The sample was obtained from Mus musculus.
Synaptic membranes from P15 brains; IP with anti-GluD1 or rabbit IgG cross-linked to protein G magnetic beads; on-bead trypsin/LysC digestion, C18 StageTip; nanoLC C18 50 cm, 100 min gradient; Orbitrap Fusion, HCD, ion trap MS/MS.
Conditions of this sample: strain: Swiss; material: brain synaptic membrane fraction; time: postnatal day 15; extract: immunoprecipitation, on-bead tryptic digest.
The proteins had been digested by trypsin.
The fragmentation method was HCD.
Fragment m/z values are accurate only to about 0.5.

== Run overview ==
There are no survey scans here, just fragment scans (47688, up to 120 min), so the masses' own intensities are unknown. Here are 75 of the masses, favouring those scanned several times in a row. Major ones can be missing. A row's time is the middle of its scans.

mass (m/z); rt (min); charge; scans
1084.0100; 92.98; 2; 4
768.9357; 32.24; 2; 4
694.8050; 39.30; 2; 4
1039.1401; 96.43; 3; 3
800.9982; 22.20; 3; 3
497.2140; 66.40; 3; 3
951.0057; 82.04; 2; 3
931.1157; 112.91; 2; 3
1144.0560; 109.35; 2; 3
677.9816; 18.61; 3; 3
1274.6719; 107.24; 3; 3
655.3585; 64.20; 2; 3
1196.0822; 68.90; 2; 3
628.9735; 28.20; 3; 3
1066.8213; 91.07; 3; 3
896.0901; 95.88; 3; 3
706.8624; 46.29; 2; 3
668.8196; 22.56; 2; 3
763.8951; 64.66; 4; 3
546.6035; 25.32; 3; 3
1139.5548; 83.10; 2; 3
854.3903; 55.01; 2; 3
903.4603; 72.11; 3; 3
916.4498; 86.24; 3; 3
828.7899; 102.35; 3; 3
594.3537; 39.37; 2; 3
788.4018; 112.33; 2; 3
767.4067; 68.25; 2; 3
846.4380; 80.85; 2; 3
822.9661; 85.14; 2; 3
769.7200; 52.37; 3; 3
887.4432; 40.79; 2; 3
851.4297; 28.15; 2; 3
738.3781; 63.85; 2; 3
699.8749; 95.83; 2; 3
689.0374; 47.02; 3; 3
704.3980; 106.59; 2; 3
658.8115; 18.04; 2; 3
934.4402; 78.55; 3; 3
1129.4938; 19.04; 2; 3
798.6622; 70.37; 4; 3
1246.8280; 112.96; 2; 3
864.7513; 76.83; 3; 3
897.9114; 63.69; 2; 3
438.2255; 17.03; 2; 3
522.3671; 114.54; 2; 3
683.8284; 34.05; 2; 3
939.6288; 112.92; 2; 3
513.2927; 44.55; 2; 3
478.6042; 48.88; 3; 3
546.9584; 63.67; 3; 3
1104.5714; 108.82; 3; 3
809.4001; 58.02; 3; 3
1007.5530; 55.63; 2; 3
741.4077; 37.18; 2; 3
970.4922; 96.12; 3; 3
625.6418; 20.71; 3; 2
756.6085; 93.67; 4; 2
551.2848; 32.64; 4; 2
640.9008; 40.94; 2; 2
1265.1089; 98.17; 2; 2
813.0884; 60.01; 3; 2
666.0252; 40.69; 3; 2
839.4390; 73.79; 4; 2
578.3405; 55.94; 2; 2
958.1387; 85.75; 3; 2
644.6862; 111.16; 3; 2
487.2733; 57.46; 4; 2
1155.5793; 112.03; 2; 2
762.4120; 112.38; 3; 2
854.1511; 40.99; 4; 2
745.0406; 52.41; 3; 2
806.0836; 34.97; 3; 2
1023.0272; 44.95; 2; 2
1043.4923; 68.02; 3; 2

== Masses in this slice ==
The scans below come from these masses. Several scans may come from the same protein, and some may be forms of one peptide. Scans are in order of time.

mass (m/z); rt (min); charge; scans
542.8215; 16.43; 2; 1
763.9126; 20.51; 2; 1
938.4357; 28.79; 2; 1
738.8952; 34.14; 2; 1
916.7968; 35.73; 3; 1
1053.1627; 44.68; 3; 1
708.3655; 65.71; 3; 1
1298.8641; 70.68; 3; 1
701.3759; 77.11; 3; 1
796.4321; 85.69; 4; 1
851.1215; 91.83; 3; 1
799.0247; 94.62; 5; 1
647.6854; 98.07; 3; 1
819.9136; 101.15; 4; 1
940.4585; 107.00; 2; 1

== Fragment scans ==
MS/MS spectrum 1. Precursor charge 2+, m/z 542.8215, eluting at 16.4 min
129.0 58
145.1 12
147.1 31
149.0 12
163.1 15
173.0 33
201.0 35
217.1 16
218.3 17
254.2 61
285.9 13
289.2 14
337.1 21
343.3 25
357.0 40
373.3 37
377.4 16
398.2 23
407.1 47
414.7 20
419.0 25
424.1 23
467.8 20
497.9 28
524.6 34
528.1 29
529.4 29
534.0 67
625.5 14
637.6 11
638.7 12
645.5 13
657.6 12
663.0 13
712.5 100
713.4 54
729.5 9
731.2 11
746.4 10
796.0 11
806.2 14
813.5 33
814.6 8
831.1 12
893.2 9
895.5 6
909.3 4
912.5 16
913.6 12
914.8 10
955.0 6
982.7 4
Suggested sequence: ATVTPSPVKGK - favoured
Peak annotations: y1-H2O+ = 129.0, a2+ = 145.1, y1+ = 147.1, b2+ = 173.0, b3-H2O+ = 254.2, y7++ = 357.0, b4+ = 373.3, y8++ = 407.1, y5+ = 528.1, p-H2O++ = 534.0, y7+ = 712.5, y7+ M+1 = 713.4, y8+ = 813.5, y8+ M+1 = 814.6, y9-NH3+ = 895.5, y9+ = 912.5, y9+ M+1 = 913.6

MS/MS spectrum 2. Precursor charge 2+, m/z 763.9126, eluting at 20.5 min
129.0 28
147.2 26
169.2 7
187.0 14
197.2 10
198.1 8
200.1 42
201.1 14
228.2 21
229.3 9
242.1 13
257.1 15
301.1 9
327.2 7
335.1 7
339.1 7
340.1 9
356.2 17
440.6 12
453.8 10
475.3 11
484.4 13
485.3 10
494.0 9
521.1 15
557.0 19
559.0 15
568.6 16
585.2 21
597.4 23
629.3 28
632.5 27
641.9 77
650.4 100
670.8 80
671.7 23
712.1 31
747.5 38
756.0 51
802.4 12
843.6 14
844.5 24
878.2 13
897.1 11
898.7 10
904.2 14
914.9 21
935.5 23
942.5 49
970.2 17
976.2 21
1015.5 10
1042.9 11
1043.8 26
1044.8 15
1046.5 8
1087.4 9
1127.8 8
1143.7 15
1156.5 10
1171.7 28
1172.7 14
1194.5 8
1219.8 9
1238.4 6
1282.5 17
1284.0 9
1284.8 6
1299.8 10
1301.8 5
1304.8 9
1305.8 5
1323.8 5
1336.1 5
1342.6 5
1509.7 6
Suggested sequence: NIQQTVSTKGPPEK - secure
Peak annotations: y1-H2O+ = 129.0, y1+ = 147.2, a2+ = 200.1, b2+ = 228.2, b3-NH3+ = 339.1, b3+ = 356.2, b4+ = 484.4, b5+ = 585.2, y12++ = 650.4, y8+ = 843.6, y9+ = 942.5, y10+ = 1043.8, y10+ M+1 = 1044.8, y11+ = 1171.7, y11+ M+1 = 1172.7, y12+ = 1299.8

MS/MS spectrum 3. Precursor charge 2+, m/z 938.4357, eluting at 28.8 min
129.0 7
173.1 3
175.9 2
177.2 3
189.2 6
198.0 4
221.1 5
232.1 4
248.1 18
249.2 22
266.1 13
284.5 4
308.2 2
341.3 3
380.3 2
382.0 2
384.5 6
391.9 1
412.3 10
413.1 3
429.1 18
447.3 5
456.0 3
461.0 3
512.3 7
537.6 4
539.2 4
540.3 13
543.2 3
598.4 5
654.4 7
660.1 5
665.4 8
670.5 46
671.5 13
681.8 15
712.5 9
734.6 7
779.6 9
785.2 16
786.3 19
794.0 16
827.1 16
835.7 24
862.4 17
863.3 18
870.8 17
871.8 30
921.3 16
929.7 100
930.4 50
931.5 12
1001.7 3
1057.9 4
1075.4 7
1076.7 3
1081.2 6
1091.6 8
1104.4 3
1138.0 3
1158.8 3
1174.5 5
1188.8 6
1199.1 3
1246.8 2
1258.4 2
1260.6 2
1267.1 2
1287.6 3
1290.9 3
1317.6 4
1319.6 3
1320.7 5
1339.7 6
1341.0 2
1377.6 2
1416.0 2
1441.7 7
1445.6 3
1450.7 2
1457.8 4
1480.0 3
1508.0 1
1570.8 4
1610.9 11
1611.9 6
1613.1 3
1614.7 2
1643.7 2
Suggested sequence: QHYQMIQREDQETAV - secure
Peak annotations: y2+ = 189.2, b2-H2O+ = 248.1, b2-NH3+ = 249.2, b2+ = 266.1, b3-NH3+ = 412.3, b3-NH3+ M+1 = 413.1, b3+ = 429.1, b4-H2O+ = 539.2, b4-NH3+ = 540.3, b5-H2O+ = 670.5, b5-H2O+ M+1 = 671.5, b12++ = 794.0, p-H2O++ = 929.7, y9+ = 1075.4, y10+ = 1188.8, y11+ = 1319.6, b11+ = 1457.8, y13+ = 1610.9, y13+ M+1 = 1611.9

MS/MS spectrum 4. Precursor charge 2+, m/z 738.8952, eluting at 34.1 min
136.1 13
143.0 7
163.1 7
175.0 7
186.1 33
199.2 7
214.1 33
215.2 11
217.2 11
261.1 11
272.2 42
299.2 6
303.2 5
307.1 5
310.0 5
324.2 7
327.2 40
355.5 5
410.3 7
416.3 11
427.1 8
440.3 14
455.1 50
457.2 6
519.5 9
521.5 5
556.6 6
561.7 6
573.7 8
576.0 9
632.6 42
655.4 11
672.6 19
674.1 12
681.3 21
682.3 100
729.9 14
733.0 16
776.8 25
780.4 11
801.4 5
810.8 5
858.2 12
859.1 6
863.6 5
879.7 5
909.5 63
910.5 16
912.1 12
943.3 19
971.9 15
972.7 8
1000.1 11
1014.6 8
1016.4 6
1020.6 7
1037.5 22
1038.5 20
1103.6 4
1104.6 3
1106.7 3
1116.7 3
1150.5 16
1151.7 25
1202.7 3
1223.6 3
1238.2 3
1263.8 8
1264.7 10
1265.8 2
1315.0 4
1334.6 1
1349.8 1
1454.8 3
Suggested sequence: NVLIQESENFRK - secure
Peak annotations: a2+ = 186.1, b2+ = 214.1, a3+ = 299.2, y2+ = 303.2, b3-NH3+ = 310.0, b3+ = 327.2, b4+ = 440.3, y7++ = 455.1, y8++ = 519.5, y9++ = 576.0, y10++ = 632.6, y11++ = 682.3, p-H2O++ = 729.9, y6+ = 780.4, y7+ = 909.5, y7+ M+1 = 910.5, y8-NH3+ = 1020.6, y8+ = 1037.5, y9+ = 1150.5, y10+ = 1263.8

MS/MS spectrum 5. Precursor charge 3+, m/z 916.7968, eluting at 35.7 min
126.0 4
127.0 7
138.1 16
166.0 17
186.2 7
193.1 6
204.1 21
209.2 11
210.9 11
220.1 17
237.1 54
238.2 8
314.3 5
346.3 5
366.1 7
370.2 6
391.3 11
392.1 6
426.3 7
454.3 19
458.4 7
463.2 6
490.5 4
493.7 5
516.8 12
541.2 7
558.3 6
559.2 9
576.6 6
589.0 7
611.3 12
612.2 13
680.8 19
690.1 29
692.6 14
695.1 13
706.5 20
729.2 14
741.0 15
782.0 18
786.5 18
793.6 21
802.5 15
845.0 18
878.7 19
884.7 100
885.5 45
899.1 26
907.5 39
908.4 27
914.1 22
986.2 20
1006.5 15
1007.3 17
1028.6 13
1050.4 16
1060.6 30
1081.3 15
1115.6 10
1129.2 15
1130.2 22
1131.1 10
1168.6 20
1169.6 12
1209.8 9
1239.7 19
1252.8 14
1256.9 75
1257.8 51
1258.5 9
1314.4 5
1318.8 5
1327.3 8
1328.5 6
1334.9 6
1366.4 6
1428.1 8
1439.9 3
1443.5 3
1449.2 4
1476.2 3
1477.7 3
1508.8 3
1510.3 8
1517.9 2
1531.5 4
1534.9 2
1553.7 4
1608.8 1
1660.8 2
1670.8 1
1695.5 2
Suggested sequence: VHPGTSITASVTASSLASSSPPSGHSTPK - secure
Peak annotations: a2+ = 209.2, b2+ = 237.1, b4+ = 391.3, y9++ = 454.3, b12++ = 576.6, b13++ = 612.2, b15-H2O++ = 690.1, b7+ = 692.6, b17-H2O++ = 782.0, y9+ = 907.5, y9+ M+1 = 908.4, y24++ = 1129.2, y12+ = 1168.6, y12+ M+1 = 1169.6, y13+ = 1239.7, y27++ = 1256.9, y15+ = 1439.9, y16-H2O+ = 1508.8

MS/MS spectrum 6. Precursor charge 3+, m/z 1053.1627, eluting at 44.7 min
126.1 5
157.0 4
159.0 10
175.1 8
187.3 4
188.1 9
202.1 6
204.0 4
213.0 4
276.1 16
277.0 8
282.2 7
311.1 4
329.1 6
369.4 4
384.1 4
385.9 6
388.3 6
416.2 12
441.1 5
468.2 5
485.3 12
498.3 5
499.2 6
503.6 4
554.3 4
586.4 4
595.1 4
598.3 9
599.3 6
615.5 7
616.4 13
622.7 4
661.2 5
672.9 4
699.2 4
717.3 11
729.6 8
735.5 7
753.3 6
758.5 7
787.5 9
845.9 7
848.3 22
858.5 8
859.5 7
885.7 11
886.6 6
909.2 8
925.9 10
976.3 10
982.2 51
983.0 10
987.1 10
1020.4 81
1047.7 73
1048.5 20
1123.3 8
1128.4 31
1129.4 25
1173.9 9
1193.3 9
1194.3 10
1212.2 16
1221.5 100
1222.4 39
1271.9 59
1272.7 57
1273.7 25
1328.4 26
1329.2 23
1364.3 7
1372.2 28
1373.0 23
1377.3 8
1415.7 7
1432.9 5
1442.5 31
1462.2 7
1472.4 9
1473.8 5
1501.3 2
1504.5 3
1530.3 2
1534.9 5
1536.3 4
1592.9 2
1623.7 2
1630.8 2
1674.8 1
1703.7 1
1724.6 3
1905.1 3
Suggested sequence: VDNSSLTGESEPQTRSPEFTHENPLETR - secure
Peak annotations: y1-H2O+ = 157.0, y1+ = 175.1, y2+ = 276.1, b3-H2O+ = 311.1, b3+ = 329.1, b4+ = 416.2, b5-H2O+ = 485.3, y8++ = 498.3, b6-H2O+ or y5-NH3+ = 598.3, y5+ = 615.5, b6+ = 616.4, b7+ = 717.3, y6+ = 729.6, y12++ = 735.5, y7+ = 858.5, y26+++ = 982.2, y17++ or y27+++ = 1020.4, y19++ = 1128.4, y21-H2O++ = 1212.2, y21++ = 1221.5, y22++ or b23++ = 1271.9, y23++ = 1328.4, b25++ = 1377.3, y26++ = 1472.4

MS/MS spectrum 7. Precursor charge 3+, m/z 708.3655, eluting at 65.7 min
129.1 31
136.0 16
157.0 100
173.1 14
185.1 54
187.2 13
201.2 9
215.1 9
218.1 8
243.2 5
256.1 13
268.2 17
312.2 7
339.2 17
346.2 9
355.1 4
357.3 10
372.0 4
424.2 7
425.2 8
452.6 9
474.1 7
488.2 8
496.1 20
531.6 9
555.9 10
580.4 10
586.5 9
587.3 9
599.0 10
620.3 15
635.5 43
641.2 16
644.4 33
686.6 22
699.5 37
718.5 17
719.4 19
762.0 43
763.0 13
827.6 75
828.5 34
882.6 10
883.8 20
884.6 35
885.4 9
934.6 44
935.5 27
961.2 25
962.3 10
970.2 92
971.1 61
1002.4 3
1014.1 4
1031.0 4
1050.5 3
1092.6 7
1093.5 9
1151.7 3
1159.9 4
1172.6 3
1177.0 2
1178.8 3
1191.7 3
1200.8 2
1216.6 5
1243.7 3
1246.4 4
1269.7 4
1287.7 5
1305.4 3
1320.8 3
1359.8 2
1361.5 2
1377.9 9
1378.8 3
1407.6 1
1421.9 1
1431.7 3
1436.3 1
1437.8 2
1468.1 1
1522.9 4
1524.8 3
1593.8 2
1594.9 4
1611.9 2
Suggested sequence: AIATLMSDEVFHDIAYKAK - secure
Peak annotations: y1-H2O+ = 129.1, Imm-Y = 136.0, a2+ = 157.0, b2+ = 185.1, y2-NH3+ = 201.2, y2+ = 218.1, b3+ = 256.1, b4-H2O+ = 339.2, y3+ = 346.2, b4+ = 357.3, y5+ = 580.4, y12++ = 718.5, y13++ = 762.0, y14++ = 827.6, y15++ = 883.8, y16++ = 934.6, y17-H2O++ = 961.2, y17++ = 970.2, y9+ = 1092.6, b11+ = 1178.8, y10+ = 1191.7, y11+ = 1320.8, y13+ = 1522.9

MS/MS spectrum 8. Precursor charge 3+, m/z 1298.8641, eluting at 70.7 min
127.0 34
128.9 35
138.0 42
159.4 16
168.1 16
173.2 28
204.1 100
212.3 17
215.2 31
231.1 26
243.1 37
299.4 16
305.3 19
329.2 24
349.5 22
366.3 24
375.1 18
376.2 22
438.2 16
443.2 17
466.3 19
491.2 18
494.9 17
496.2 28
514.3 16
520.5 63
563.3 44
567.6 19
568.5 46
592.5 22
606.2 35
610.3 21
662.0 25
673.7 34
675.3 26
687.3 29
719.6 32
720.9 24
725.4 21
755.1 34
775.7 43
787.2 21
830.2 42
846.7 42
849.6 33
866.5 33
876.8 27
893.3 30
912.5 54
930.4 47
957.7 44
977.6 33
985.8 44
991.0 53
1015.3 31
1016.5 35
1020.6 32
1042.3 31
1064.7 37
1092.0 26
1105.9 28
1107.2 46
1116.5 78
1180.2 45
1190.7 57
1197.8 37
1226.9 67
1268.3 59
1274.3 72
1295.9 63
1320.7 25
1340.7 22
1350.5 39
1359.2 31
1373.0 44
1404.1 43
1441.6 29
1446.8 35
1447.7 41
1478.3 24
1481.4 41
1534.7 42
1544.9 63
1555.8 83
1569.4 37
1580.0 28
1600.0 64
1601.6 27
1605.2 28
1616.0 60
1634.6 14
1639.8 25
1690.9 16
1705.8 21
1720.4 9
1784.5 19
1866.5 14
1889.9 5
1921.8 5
Suggested sequence: SLQNAAAEVKGDAETDEEDDYDDDDDWYLDDATGK - probable
Peak annotations: a2+ = 173.2, y2+ = 204.1, y3+ = 305.3, b3+ = 329.2, y4+ = 376.2, b4+ = 443.2, y5+ = 491.2, b5-H2O+ = 496.2, b5+ = 514.3, y10++ = 592.5, y6+ = 606.2, y7+ = 719.6, b18++ = 930.4, y22++ = 1320.7, y27++ = 1555.8, b28-H2O++ or b28-NH3++ = 1580.0, y16+ = 1921.8

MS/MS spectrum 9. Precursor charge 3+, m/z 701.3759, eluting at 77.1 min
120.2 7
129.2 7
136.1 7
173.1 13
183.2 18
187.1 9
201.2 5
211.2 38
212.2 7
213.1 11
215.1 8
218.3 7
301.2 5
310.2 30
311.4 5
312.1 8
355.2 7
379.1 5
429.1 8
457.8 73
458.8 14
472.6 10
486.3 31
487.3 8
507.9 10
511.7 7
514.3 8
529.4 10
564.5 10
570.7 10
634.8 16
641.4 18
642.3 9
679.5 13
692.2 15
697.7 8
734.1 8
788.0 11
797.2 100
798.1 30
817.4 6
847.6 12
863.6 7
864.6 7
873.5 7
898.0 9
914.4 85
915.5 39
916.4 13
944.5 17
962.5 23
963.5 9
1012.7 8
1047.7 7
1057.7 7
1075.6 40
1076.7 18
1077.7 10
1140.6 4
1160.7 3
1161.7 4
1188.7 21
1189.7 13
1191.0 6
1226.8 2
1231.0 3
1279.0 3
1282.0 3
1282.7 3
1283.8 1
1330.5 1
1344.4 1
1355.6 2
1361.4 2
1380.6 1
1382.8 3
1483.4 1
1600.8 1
Suggested sequence: EVLRESFTLLPDTDPLTR - probable
Peak annotations: a2+ = 201.2, b2-H2O+ = 211.2, y5++ = 301.2, y8++ = 457.8, y4+ = 486.3, y4+ M+1 = 487.3, y9++ = 514.3, b9-H2O++ = 529.4, y10++ = 570.7, b11-NH3++ or b11-H2O++ = 634.8, y7+ = 817.4, y8+ = 914.4, y8+ M+1 = 915.5, b8-H2O+ = 944.5, b8+ = 962.5, b8+ M+1 = 963.5, b9+ = 1075.6, b9+ M+1 = 1076.7, y10+ = 1140.6, b10+ = 1188.7, b10+ M+1 = 1189.7, b12-H2O+ = 1382.8

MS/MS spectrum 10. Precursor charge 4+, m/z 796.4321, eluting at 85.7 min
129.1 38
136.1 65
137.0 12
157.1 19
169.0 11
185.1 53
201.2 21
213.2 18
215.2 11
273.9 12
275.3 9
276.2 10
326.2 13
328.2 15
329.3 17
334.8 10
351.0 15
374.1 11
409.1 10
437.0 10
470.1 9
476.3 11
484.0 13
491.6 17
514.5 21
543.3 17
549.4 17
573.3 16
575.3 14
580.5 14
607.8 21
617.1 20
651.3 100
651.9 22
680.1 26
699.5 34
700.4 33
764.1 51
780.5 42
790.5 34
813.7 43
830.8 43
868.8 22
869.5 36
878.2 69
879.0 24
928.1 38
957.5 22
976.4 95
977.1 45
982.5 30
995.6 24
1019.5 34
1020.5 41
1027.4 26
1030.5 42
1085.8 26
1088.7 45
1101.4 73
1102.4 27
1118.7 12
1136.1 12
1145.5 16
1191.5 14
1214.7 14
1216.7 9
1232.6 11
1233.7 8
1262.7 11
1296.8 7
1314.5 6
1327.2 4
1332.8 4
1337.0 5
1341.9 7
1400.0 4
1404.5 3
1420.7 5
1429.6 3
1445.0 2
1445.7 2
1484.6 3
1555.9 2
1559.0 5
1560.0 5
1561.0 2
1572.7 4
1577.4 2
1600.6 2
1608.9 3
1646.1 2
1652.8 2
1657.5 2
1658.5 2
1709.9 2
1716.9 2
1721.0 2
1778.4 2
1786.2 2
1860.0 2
Suggested sequence: SPIFFNYLYSPVEVEALKPNVNVSSLKK - probable
Peak annotations: y1-H2O+ = 129.1, Imm-Y = 136.1, a2+ = 157.1, b2+ = 185.1, y2+ = 275.3, y10++ = 543.3, b9++ = 573.3, b10++ = 617.1, y18+++ = 651.3, y19+++ = 680.1, y13++ = 699.5, y14++ = 764.1, y15++ = 813.7, b7+ = 869.5, y16++ = 878.2, y18++ = 976.4, b8+ = 982.5, y19++ = 1019.5, y10+ = 1085.8, y20++ = 1101.4, b9+ = 1145.5, b10-H2O+ = 1214.7, b10+ = 1232.6, b10+ M+1 = 1233.7, b26-H2O++ = 1445.7, y15-NH3+ = 1608.9

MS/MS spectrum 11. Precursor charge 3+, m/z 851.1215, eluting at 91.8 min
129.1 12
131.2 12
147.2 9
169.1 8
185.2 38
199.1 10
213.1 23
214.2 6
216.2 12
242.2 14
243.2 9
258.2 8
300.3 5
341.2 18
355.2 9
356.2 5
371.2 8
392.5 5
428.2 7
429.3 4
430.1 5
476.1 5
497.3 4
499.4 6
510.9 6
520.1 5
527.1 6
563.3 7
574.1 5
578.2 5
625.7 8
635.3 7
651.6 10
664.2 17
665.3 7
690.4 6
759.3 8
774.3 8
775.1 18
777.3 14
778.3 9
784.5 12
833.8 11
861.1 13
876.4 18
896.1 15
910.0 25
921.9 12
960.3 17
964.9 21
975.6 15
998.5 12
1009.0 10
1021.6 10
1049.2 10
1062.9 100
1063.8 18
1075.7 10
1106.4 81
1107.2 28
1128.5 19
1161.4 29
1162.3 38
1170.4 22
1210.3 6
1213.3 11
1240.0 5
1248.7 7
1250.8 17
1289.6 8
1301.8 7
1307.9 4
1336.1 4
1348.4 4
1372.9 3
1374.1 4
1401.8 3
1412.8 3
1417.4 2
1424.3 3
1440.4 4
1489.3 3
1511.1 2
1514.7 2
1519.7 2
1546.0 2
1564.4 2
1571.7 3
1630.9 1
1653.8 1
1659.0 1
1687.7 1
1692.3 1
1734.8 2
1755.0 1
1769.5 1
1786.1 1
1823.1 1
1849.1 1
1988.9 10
Suggested sequence: VLQSPVSSEDHAILQAVLTGDLMK - secure
Peak annotations: y1-H2O+ = 129.1, y1+ = 147.2, a2+ = 185.2, b2+ = 213.1, b3+ = 341.2, b4+ = 428.2, a5+ = 497.3, y5+ = 563.3, b12++ = 625.7, y12++ = 651.6, y6+ = 664.2, y6+ M+1 = 665.3, y7-H2O+ = 759.3, y7+ = 777.3, y8+ = 876.4, y18++ = 964.9, y20++ = 1062.9, y10+ = 1075.7, y21++ = 1106.4, b11-H2O+ or y22-H2O++ = 1161.4, y12+ = 1301.8, y13+ = 1372.9, b19+ = 1988.9

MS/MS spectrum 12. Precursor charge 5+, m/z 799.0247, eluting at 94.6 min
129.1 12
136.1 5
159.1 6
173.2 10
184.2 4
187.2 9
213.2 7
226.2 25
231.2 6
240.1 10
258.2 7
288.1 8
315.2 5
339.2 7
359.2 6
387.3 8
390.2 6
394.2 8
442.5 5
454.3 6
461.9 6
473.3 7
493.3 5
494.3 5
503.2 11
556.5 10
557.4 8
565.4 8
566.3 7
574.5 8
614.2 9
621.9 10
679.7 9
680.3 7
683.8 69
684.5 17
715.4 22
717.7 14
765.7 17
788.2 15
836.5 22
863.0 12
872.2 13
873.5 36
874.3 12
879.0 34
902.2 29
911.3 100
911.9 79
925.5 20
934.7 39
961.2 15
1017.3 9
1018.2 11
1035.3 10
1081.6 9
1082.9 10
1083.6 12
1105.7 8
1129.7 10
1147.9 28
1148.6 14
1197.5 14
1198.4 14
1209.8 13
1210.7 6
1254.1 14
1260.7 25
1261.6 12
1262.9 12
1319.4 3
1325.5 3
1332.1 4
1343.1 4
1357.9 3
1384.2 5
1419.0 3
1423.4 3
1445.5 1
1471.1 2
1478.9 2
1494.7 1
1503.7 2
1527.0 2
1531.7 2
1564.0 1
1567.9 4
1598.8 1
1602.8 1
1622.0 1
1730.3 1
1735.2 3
Suggested sequence: GSIMLDREASSLPQLVEMIADHQIETGLLKPDLKDK - secure
Peak annotations: y1-H2O+ = 129.1, b3-H2O+ = 240.1, b3+ = 258.2, b7++ = 387.3, y3+ = 390.2, y4+ = 503.2, b11++ = 574.5, b13++ = 679.7, y6+ = 715.4, y20+++ = 765.7, y22+++ = 836.5, y23+++ = 879.0, y24+++ = 911.3, y16++ = 925.5, y17++ = 961.2, y18++ = 1017.3, y19++ = 1082.9, y20++ = 1147.9, y21++ or b22++ = 1197.5, y11-H2O+ = 1209.8, y22++ = 1254.1, b12+ = 1260.7, b15+ = 1598.8, y15+ = 1735.2

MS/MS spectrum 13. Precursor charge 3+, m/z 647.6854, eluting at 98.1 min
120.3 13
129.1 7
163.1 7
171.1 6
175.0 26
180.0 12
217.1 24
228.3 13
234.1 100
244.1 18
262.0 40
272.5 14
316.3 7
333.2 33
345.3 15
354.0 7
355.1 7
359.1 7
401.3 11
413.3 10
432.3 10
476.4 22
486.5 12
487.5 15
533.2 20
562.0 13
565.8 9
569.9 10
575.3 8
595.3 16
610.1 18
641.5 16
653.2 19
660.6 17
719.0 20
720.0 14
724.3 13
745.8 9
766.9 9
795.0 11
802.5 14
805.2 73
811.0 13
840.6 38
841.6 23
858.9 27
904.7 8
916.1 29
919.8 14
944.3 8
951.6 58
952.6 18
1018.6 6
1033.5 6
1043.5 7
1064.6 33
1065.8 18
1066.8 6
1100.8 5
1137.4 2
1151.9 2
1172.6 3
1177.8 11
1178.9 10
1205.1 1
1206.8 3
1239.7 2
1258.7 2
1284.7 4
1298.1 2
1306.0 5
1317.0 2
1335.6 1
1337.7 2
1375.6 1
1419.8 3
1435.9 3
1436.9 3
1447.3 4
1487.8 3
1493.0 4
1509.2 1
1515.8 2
Suggested sequence: NFATAMQILGGLEHLAVR - secure
Peak annotations: y1+ = 175.0, a2+ = 234.1, b2-H2O+ = 244.1, b2+ = 262.0, b3+ = 333.2, y3+ = 345.3, y9++ = 476.4, y10++ = 533.2, y5+ = 595.3, y12++ = 653.2, y13++ = 719.0, y15++ = 805.2, y16++ = 840.6, y9+ = 951.6, y9+ M+1 = 952.6, y10+ = 1064.6, y10+ M+1 = 1065.8, y11+ = 1177.8, y11+ M+1 = 1178.9, y13-NH3+ = 1419.8

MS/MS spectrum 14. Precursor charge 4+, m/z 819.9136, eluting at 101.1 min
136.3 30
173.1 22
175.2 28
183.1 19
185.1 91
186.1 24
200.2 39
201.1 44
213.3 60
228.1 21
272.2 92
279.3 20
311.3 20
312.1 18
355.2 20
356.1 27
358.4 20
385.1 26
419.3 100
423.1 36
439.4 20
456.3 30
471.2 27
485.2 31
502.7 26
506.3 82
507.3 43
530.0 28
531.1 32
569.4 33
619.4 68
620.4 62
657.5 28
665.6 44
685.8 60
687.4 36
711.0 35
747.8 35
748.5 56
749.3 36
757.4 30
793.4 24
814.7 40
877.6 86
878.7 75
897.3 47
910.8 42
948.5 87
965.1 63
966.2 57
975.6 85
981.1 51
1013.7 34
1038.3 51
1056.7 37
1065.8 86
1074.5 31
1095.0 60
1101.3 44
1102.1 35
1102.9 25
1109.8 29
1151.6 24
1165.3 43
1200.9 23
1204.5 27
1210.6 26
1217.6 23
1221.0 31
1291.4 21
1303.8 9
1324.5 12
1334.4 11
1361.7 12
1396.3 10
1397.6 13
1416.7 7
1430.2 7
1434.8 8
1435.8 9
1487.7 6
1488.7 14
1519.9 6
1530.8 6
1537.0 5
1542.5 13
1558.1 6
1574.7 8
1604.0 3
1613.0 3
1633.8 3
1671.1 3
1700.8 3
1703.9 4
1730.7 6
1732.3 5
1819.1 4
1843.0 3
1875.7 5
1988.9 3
Suggested sequence: IVGDLAQFMVQNGLSRAEAEAQAEELSFPR - secure
Peak annotations: y1+ = 175.2, a2+ = 185.1, b2+ = 213.3, y2+ = 272.2, b4+ = 385.1, y3+ = 419.3, y7++ = 439.4, y4+ = 506.3, b6+ = 569.4, y5+ = 619.4, y6+ = 748.5, y7+ = 877.6, y8+ = 948.5, b9+ = 975.6, y18++ = 981.1, y19++ = 1038.3, b20-H2O++ or b10-H2O+ = 1056.7, b20++ = 1065.8, b10+ = 1074.5, b21++ = 1101.3, y21++ = 1151.6, b22++ = 1165.3, b23++ = 1200.9, y22++ = 1217.6, b27++ = 1430.2, y14-NH3+ = 1530.8, y15+ = 1703.9

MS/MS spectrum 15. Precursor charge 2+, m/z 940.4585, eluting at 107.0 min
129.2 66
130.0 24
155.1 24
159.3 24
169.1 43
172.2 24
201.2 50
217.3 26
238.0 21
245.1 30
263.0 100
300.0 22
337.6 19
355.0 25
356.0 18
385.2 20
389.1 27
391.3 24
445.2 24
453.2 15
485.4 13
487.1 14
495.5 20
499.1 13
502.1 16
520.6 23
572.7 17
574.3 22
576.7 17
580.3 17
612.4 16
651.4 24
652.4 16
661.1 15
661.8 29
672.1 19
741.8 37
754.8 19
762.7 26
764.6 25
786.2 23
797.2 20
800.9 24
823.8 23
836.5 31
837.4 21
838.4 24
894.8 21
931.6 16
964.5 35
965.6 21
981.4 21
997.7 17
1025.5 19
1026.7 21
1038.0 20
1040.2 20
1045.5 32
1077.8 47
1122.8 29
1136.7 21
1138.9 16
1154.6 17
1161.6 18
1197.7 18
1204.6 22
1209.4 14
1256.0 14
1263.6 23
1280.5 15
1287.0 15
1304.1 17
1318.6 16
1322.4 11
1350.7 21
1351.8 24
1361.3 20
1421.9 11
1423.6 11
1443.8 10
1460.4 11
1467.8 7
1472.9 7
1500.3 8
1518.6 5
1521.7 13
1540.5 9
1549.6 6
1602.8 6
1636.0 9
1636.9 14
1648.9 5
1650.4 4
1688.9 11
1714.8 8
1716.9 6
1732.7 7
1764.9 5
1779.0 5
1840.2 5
Suggested sequence: LMNGNSWIEALMEKPF - secure
Peak annotations: Imm-W = 159.3, a2+ = 217.3, b2+ = 245.1, y2+ = 263.0, y3+ = 391.3, a5+ or y4-H2O+ = 502.1, y5+ = 651.4, y6+ = 764.6, b7-NH3+ = 786.2, p-H2O++ = 931.6, y8+ = 964.5, y8+ M+1 = 965.6, b9+ = 1045.5, y9+ = 1077.8, y10+ = 1263.6, y11+ = 1350.7, b13-NH3+ = 1472.9, y13+ = 1521.7, y14+ = 1636.0, b15+ = 1714.8

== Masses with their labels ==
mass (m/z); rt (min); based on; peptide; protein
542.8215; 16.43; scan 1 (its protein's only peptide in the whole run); ATVTPSPVKGK (uncertain); Nucks1, if the peptide is right (rests on one peptide)
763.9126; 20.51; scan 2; NIQQTVSTKGPPEK; Med6
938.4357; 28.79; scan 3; QHYQMIQREDQETAV; Dgkz
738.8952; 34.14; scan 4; NVLIQESENFRK; Ppfia2
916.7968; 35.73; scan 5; VHPGTSITASVTASSLASSSPPSGHSTPK; Ppfia2
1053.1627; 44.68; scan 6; VDNSSLTGESEPQTRSPEFTHENPLETR; Atp1a2
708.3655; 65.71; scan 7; AIATLMSDEVFHDIAYKAK; Slc4a4
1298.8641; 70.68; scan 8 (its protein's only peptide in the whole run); SLQNAAAEVKGDAETDEEDDYDDDDDWYLDDATGK; Riok1 (rests on one peptide)
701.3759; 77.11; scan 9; EVLRESFTLLPDTDPLTR; Jmy
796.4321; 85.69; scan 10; SPIFFNYLYSPVEVEALKPNVNVSSLKK; Sbf2
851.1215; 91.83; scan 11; VLQSPVSSEDHAILQAVLTGDLMK; Dgki
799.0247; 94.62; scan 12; GSIMLDREASSLPQLVEMIADHQIETGLLKPDLKDK; Slc4a4
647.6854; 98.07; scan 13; NFATAMQILGGLEHLAVR; Kndc1
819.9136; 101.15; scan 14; IVGDLAQFMVQNGLSRAEAEAQAEELSFPR; Pc
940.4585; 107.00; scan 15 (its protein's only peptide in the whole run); LMNGNSWIEALMEKPF; Vps33a (rests on one peptide)

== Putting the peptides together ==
- Scans 4 and 5: 2 peptides of Liprin-alpha-2 (Ppfia2, Q8BSS9). These scans cover residues 495-506 and 698-726 of its 1257 residues.
- Scans 7 and 12: 2 peptides of Electrogenic sodium bicarbonate cotransporter 1 (Slc4a4, O88343). These scans cover residues 168-203 and 343-361 of its 1079 residues.